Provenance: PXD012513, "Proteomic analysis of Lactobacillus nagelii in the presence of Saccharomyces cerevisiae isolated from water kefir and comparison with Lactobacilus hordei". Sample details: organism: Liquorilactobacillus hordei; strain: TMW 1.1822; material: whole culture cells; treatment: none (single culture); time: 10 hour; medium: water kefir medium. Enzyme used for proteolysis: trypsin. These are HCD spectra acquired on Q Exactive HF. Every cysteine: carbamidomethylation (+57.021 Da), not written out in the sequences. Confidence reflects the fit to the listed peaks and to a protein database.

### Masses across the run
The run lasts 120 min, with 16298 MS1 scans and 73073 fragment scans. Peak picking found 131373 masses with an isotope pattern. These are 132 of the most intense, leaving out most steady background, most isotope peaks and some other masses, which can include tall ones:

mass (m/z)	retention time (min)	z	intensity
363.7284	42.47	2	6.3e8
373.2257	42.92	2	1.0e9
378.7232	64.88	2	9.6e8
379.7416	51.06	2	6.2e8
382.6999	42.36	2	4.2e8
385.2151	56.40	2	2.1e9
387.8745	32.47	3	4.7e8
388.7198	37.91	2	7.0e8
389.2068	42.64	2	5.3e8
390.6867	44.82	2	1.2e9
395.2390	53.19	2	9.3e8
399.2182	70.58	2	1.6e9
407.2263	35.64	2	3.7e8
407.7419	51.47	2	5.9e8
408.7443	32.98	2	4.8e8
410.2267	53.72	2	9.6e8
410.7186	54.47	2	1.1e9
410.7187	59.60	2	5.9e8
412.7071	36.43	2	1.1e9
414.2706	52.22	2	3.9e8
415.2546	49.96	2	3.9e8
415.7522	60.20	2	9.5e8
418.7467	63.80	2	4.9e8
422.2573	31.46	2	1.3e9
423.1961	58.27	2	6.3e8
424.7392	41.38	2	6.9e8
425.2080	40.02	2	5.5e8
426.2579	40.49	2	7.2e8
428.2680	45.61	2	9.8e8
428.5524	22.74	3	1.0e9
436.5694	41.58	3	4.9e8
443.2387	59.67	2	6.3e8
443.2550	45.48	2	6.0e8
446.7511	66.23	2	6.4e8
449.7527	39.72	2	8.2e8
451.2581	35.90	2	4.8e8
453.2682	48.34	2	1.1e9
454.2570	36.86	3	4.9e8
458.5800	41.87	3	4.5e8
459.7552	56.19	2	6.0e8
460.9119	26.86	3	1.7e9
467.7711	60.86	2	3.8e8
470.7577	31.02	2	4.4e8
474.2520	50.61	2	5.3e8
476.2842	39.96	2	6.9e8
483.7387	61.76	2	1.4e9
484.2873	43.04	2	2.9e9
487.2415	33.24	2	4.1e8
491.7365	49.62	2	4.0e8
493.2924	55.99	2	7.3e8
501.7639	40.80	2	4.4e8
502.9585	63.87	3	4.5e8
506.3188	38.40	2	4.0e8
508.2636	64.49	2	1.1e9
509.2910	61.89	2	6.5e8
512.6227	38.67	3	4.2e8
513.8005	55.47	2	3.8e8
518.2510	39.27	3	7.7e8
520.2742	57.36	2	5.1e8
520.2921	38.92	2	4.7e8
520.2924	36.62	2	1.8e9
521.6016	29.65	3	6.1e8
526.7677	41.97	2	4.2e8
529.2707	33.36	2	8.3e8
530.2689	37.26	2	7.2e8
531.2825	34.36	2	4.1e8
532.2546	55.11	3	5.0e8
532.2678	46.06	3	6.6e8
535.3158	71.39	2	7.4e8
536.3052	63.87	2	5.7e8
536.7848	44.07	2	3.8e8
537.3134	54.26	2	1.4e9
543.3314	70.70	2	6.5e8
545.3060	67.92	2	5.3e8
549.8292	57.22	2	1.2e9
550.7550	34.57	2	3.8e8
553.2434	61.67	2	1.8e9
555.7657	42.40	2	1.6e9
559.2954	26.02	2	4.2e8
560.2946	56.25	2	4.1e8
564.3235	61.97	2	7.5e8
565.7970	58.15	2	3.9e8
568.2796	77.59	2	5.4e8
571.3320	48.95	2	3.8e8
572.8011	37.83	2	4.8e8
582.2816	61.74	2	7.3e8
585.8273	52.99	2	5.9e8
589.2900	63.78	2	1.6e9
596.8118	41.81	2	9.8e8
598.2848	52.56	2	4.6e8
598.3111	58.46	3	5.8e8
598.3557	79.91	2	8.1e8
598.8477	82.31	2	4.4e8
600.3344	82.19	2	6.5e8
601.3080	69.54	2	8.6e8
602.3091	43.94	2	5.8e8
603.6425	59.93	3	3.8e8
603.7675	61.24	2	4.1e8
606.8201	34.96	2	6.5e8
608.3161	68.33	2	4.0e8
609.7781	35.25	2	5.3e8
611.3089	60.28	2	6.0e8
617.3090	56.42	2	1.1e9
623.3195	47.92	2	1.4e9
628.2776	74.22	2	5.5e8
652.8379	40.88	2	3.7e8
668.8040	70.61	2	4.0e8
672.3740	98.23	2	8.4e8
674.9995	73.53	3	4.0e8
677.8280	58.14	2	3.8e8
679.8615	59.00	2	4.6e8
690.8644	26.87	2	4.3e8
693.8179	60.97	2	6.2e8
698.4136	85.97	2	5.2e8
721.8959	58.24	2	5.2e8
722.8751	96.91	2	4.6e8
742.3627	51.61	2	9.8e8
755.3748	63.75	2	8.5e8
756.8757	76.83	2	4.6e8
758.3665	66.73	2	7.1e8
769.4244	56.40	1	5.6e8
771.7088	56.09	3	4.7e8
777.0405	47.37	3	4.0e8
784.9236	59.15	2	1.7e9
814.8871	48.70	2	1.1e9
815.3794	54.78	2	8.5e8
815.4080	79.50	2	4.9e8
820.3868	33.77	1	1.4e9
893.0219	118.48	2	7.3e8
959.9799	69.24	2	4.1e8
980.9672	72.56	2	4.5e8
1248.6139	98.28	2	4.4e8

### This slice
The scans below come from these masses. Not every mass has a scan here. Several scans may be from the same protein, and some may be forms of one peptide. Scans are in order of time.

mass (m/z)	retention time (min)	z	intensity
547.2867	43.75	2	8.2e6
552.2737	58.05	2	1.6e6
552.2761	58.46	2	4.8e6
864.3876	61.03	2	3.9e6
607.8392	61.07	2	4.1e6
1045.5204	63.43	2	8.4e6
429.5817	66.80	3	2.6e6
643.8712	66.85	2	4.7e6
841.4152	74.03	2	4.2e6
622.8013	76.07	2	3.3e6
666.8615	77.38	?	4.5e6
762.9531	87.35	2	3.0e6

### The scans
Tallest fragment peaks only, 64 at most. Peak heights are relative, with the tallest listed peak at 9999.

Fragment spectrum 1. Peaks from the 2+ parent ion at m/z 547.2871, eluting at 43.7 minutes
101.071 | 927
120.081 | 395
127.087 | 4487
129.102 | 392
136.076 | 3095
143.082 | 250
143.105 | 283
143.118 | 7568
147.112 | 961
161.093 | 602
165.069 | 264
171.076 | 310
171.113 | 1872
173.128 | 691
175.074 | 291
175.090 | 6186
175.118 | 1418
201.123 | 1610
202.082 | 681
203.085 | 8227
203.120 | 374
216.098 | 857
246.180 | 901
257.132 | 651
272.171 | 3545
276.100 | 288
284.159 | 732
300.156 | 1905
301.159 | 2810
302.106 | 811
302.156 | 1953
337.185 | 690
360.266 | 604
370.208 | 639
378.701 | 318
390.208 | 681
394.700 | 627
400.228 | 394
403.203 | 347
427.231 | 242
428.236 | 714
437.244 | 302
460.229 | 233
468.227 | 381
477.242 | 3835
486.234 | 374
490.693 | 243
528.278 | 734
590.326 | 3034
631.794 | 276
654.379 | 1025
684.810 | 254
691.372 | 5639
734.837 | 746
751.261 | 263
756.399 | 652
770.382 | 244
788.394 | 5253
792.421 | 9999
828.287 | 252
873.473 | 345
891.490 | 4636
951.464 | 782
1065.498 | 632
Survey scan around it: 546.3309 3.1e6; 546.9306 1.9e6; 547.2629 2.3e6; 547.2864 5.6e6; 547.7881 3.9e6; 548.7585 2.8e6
Putative IDs:
- AMVTTISNTR: 99%
Source protein: Cell surface protein (BSQ49_08600, A0A3S6QQD9, Liquorilactobacillus hordei)
Matched peaks: 175.118 y1, 390.208 y3, 477.242 y4, 590.326 y5, 691.372 y6, 792.421 y7, 891.490 y8, 203.085 b2, 302.156 b3, 403.203 b4, 337.185 y6-18^2, 873.473 y8-18, 437.244 y8-18^2, 486.234 b5-18, 175.090 a2, 173.128 int(VT-28), 201.123 int(VT), 202.082 int(SN), 216.098 int(NT)

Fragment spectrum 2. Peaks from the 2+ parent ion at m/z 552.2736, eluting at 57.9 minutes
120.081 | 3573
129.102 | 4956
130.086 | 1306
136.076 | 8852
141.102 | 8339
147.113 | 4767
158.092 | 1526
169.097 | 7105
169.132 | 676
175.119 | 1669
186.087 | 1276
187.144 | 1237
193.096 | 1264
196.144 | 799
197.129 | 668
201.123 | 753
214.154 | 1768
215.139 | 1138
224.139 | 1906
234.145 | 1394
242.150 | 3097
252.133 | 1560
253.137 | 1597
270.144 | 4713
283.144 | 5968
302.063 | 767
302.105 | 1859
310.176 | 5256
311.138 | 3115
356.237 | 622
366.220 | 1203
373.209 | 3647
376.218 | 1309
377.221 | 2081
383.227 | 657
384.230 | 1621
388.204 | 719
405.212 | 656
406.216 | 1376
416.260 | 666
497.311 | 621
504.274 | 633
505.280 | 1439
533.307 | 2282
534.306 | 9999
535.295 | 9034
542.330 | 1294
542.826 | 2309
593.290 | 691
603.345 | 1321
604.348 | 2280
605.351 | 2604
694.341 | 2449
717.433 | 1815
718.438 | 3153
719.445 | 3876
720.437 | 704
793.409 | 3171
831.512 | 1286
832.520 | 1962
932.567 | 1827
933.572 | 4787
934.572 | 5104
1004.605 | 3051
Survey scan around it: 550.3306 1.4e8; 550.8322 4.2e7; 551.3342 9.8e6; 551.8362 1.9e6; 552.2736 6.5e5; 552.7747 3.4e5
Putative IDs:
- YFVTGYPEK: 99%
Source protein: Cell surface protein (BSQ49_08600, A0A3S6QQD9, Liquorilactobacillus hordei)
Matched peaks: 147.113 y1, 373.209 y3, 593.290 y5, 694.341 y6, 793.409 y7, 311.138 b2, 129.102 y1-18, 130.086 y1-17, 388.204 y7-18^2, 283.144 a2, 405.212 int(FVTG), 120.081 imm(F), 136.076 imm(Y)

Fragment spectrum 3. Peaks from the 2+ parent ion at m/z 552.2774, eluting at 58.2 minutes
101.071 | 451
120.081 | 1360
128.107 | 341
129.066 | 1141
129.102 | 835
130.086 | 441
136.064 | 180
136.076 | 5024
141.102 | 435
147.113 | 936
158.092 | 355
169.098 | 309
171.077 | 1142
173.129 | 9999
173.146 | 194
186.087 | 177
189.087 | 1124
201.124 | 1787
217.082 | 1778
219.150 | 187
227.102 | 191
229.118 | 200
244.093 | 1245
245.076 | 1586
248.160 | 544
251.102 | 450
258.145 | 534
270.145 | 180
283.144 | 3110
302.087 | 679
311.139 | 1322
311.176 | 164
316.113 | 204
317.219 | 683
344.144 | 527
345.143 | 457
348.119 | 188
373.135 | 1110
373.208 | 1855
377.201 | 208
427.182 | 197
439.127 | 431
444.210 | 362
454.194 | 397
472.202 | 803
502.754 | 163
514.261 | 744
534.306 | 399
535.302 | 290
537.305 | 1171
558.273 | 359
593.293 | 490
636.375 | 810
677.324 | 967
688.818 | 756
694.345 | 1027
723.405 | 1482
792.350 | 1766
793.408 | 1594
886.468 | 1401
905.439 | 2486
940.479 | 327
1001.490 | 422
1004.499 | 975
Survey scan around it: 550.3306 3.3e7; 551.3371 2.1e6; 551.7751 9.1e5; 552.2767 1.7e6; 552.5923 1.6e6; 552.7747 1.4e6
Same precursor as scan 2 and at about the same time. Recurring here: scan 2's b2, y1, y3, y5, y6 and y7.
Putative IDs:
- YFVTGYPEK: 90%
Source protein: Cell surface protein (BSQ49_08600, A0A3S6QQD9, Liquorilactobacillus hordei)
Matched peaks: 147.113 y1, 373.208 y3, 593.293 y5, 694.345 y6, 793.408 y7, 940.479 y8, 311.139 b2, 129.102 y1-18, 130.086 y1-17, 258.145 y2-18, 283.144 a2, 120.081 imm(F), 136.076 imm(Y)
Probable co-eluting peptide: TDYSVGYGLK/2 at m/z 551.77, with 217.082 b2, 317.219 y3, 537.305 y5, 636.375 y6, 723.405 y7, 886.468 y8, 1001.490 y9

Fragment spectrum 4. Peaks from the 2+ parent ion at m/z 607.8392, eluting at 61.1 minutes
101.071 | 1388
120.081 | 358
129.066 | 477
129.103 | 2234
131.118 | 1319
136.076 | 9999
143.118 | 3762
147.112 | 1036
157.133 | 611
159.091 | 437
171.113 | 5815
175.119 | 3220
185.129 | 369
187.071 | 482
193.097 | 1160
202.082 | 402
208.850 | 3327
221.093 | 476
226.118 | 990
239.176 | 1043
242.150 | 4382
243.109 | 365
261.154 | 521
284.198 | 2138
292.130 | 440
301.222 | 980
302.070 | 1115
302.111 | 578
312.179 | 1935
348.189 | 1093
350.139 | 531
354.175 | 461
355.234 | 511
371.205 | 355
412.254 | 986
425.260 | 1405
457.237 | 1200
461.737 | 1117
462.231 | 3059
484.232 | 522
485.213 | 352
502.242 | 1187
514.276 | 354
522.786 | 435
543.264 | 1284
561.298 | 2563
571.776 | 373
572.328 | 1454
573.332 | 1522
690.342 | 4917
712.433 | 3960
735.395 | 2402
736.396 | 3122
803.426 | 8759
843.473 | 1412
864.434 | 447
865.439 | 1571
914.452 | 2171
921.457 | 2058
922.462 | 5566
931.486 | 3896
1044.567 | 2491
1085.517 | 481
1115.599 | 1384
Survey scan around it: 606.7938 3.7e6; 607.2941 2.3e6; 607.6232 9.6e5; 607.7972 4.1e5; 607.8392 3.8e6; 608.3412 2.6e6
Putative IDs:
- VALQLEVNSNK: 99%
Source protein: Cell surface protein (BSQ49_08600, A0A3S6QQD9, Liquorilactobacillus hordei)
Matched peaks: 147.112 y1, 261.154 y2, 348.189 y3, 462.231 y4, 561.298 y5, 690.342 y6, 803.426 y7, 931.486 y8, 1044.567 y9, 522.786 y9^2, 1115.599 y10, 171.113 b2, 284.198 b3, 412.254 b4, 129.103 y1-18, 914.452 y8-17, 457.237 y8-18^2, 514.276 y9-17^2, 143.118 a2, 355.234 int(LQL), 101.071 imm(Q)
Probable co-eluting peptide: AGYGEYFIHR/2 at m/z 606.80, with 129.066 b2, 175.119 y1, 292.130 b3, 312.179 y2, 425.260 y3, 572.328 y4, 735.395 y5, 864.434 y6, 921.457 y7

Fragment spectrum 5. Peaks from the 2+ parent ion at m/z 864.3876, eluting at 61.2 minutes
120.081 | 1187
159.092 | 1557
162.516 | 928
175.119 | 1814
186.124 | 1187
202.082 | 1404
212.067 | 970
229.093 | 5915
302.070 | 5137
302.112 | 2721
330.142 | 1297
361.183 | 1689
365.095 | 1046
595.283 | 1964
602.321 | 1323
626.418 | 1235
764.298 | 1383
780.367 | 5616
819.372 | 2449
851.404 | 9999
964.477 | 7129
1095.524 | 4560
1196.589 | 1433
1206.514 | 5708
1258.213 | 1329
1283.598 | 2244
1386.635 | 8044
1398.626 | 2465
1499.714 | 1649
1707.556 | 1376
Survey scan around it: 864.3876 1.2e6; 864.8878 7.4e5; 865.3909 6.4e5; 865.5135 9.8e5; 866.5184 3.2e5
Putative IDs:
- NNTDSTMLANASTTMR: 99%
Source protein: Cell surface protein (BSQ49_08600, A0A3S6QQD9, Liquorilactobacillus hordei)
Matched peaks: 175.119 y1, 595.283 y5, 780.367 y7, 851.404 y8, 964.477 y9, 1095.524 y10, 1196.589 y11, 1283.598 y12, 1398.626 y13, 229.093 b2, 330.142 b3, 764.298 b7, 212.067 b2-17

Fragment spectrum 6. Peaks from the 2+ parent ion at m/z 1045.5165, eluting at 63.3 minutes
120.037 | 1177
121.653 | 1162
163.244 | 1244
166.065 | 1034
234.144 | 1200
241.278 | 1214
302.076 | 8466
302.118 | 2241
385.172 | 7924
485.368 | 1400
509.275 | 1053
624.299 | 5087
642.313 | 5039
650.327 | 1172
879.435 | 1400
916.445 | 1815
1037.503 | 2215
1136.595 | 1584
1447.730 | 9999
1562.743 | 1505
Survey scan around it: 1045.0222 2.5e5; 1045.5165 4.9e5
Putative IDs:
- VGTPTADPDVVSATGASSEISK picked at isotope +1: 90%
Source protein: Cell surface protein (BSQ49_08600, A0A3S6QQD9, Liquorilactobacillus hordei)
Matched peaks: 234.144 y2, 650.327 y6, 879.435 y9, 1037.503 y11, 1136.595 y12, 1447.730 y15, 1562.743 y16, 916.445 y19^2, 642.313 b7, 509.275 b6-18, 624.299 b7-18, 385.172 int(PTAD)

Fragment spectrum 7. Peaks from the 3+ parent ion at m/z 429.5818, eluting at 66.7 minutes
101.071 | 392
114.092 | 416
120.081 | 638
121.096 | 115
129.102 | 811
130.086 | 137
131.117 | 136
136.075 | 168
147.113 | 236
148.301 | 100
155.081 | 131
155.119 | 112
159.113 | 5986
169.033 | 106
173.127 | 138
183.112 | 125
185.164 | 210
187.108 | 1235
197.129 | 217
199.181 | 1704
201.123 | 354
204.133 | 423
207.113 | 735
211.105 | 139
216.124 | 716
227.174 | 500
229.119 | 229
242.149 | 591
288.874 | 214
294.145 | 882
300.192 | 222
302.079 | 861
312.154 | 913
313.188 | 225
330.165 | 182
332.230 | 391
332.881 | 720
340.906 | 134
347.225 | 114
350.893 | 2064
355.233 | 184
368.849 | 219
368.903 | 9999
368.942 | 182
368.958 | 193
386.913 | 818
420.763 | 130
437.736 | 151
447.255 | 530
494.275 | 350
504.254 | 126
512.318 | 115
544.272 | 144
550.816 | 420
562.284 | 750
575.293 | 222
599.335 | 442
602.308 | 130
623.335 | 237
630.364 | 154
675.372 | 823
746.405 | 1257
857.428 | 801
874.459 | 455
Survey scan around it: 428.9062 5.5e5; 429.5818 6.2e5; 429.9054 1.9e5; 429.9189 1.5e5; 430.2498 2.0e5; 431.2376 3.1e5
Putative IDs:
- SVLLQALDDKGK: 99%
Source protein: Cell surface protein (BSQ49_08600, A0A3S6QQD9, Liquorilactobacillus hordei)
Matched peaks: 147.113 y1, 204.133 y2, 332.230 y3, 447.255 y4, 562.284 y5, 675.372 y6, 746.405 y7, 874.459 y8, 437.736 y8^2, 494.275 y9^2, 550.816 y10^2, 187.108 b2, 300.192 b3, 129.102 y1-18, 130.086 y1-17, 544.272 y5-18, 857.428 y8-17, 159.113 a2, 313.188 int(LQA), 355.233 int(LLQ), 101.071 imm(Q)

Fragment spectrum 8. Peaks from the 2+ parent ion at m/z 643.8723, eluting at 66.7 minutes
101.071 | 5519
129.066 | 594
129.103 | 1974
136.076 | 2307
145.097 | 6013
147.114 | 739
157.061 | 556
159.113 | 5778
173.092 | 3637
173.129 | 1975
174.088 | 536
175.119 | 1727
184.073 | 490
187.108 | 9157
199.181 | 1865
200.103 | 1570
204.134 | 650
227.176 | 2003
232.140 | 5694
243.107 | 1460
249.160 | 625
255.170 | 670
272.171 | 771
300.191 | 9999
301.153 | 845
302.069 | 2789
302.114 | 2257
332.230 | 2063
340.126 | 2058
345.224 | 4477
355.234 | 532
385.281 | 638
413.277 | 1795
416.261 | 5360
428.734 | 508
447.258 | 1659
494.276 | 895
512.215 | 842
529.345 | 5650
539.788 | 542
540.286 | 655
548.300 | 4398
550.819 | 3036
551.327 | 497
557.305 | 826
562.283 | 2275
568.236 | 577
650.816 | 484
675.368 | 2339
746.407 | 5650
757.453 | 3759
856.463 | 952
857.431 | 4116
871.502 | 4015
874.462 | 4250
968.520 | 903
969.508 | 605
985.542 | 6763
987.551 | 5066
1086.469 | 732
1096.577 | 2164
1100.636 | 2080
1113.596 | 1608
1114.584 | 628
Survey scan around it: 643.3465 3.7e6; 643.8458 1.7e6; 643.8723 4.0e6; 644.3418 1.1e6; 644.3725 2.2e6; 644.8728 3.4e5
Same neutral mass as scan 7, at another charge and at about the same time. The peaks in common include that scan's y3, y4, y5, y6, y7, y8, y9^2 and y10^2.
Putative IDs:
- SVLLQALDDKGK: 90%
Source protein: Cell surface protein (BSQ49_08600, A0A3S6QQD9, Liquorilactobacillus hordei)
Matched peaks: 147.114 y1, 204.134 y2, 332.230 y3, 447.258 y4, 562.283 y5, 675.368 y6, 746.407 y7, 874.462 y8, 987.551 y9, 494.276 y9^2, 1100.636 y10, 550.819 y10^2, 187.108 b2, 300.191 b3, 413.277 b4, 129.103 y1-18, 856.463 y8-18, 857.431 y8-17, 428.734 y8-18^2, 159.113 a2, 385.281 a4, 355.234 int(LLQ), 101.071 imm(Q)
Probable co-eluting peptide: TAQNNLDLALGR/2 at m/z 643.35, with 173.092 b2, 175.119 y1, 232.140 y2, 301.153 b3, 345.224 y3, 416.261 y4, 529.345 y5, 757.453 y7, 871.502 y8, 985.542 y9, 1113.596 y10

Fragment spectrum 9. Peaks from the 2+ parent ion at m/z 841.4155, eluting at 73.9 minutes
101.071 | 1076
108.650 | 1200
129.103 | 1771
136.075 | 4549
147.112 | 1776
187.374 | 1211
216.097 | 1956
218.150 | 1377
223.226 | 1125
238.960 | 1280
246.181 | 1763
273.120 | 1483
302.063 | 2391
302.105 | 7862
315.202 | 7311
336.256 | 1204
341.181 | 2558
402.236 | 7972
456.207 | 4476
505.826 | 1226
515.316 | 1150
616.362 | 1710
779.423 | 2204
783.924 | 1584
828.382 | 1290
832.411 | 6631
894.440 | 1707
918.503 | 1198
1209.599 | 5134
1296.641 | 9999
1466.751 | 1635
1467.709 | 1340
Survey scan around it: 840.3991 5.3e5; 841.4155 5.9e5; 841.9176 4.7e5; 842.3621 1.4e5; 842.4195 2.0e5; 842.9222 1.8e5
Putative IDs:
- QSGLSSDLDYTISPAK: 99%
Source protein: Cell surface protein (BSQ49_08600, A0A3S6QQD9, Liquorilactobacillus hordei)
Matched peaks: 147.112 y1, 218.150 y2, 315.202 y3, 402.236 y4, 515.316 y5, 616.362 y6, 779.423 y7, 894.440 y8, 1209.599 y11, 1296.641 y12, 1466.751 y14, 216.097 b2, 273.120 b3, 129.103 y1-18, 456.207 b5-17, 101.071 a1, 832.411 parent-18^2, 136.075 imm(Y)

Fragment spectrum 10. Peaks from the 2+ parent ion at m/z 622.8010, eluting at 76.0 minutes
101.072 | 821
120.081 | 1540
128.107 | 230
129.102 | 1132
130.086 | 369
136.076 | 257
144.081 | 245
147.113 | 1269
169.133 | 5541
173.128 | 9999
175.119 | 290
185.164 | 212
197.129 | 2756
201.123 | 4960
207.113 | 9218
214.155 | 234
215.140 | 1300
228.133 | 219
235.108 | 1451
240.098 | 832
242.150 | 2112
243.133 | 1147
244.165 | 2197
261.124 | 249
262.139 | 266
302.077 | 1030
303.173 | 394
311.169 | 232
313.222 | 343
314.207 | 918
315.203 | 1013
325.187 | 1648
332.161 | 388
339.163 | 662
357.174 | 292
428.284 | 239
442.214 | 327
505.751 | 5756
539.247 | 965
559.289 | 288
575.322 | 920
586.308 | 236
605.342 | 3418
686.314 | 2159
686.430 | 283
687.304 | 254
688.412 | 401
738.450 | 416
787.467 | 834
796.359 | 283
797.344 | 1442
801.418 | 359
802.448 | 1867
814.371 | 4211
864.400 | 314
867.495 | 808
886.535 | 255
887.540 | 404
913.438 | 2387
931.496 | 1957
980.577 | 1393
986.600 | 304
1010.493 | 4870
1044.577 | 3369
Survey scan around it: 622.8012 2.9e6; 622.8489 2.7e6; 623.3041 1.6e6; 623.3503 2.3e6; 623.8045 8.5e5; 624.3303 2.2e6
Putative IDs:
- SFPVQFNYDK: 99%
Source protein: Cell surface protein (BSQ49_08600, A0A3S6QQD9, Liquorilactobacillus hordei)
Matched peaks: 147.113 y1, 262.139 y2, 539.247 y4, 686.314 y5, 814.371 y6, 913.438 y7, 1010.493 y8, 505.751 y8^2, 235.108 b2, 332.161 b3, 559.289 b5, 129.102 y1-18, 130.086 y1-17, 796.359 y6-18, 797.344 y6-17, 207.113 a2, 325.187 int(PVQ), 101.072 imm(Q), 120.081 imm(F), 136.076 imm(Y)

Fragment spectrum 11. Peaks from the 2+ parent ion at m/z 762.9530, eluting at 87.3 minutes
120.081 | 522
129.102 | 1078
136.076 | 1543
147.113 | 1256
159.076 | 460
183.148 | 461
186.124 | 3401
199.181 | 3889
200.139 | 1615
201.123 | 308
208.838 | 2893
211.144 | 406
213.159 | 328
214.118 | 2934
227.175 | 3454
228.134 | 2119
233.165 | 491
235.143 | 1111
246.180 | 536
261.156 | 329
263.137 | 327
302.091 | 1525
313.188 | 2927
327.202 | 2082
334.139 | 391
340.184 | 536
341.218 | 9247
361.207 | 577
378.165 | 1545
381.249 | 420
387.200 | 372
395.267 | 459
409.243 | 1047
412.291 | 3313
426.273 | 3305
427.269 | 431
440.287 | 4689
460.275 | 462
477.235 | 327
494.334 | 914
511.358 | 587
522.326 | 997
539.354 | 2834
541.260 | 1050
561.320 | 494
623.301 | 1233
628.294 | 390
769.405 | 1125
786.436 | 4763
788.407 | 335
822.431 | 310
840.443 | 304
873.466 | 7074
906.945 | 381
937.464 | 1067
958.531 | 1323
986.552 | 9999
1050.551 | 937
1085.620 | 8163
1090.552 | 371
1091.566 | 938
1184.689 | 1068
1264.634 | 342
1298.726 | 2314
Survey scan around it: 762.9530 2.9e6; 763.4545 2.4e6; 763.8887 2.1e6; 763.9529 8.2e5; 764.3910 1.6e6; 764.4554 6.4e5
Putative IDs:
- ILNVVISPQTVDVK: 99%
Source protein: Cell surface protein (BSQ49_08600, A0A3S6QQD9, Liquorilactobacillus hordei)
Matched peaks: 147.113 y1, 246.180 y2, 361.207 y3, 460.275 y4, 561.320 y5, 786.436 y7, 873.466 y8, 986.552 y9, 1085.620 y10, 1184.689 y11, 1298.726 y12, 227.175 b2, 341.218 b3, 440.287 b4, 539.354 b5, 129.102 y1-18, 769.405 y7-17, 522.326 b5-17, 199.181 a2, 412.291 a4, 511.358 a5, 186.124 int(NV-28), 200.139 int(LN-28), 201.123 int(IS), 213.159 int(VI), 214.118 int(NV), 228.134 int(LN), 313.188 int(NVV), 327.202 int(LNV), 426.273 int(LNVV), 541.260 int(PQTVD)
Probable co-eluting peptide: YVDVLSNLPEYSK/2 at m/z 763.89, with 263.137 b2, 378.165 b3, 477.235 b4, 623.301 y5, 937.464 y8, 1050.551 y9, 1264.634 y11

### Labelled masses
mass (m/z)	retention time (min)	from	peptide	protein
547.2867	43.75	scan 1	AMVTTISNTR	Cell surface protein (A0A3S6QQD9)
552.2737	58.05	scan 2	YFVTGYPEK	Cell surface protein (A0A3S6QQD9)
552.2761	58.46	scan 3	YFVTGYPEK	Cell surface protein (A0A3S6QQD9)
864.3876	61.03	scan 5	NNTDSTMLANASTTMR	Cell surface protein (A0A3S6QQD9)
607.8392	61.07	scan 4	VALQLEVNSNK	Cell surface protein (A0A3S6QQD9)
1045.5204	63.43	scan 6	VGTPTADPDVVSATGASSEISK picked at isotope +1	Cell surface protein (A0A3S6QQD9)
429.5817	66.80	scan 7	SVLLQALDDKGK	Cell surface protein (A0A3S6QQD9)
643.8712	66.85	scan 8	SVLLQALDDKGK	Cell surface protein (A0A3S6QQD9)
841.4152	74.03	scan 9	QSGLSSDLDYTISPAK	Cell surface protein (A0A3S6QQD9)
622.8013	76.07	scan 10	SFPVQFNYDK	Cell surface protein (A0A3S6QQD9)
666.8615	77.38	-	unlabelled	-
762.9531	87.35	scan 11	ILNVVISPQTVDVK	Cell surface protein (A0A3S6QQD9)

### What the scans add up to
- Scans 1, 2, 3, 4, 5, 6, 7, 8, 9, 10 and 11: 9 peptides of Cell surface protein (BSQ49_08600, A0A3S6QQD9, Liquorilactobacillus hordei). These scans cover residues 38-73, 83-92, 114-129, 141-150, 159-180 and 201-226 of its 373 residues.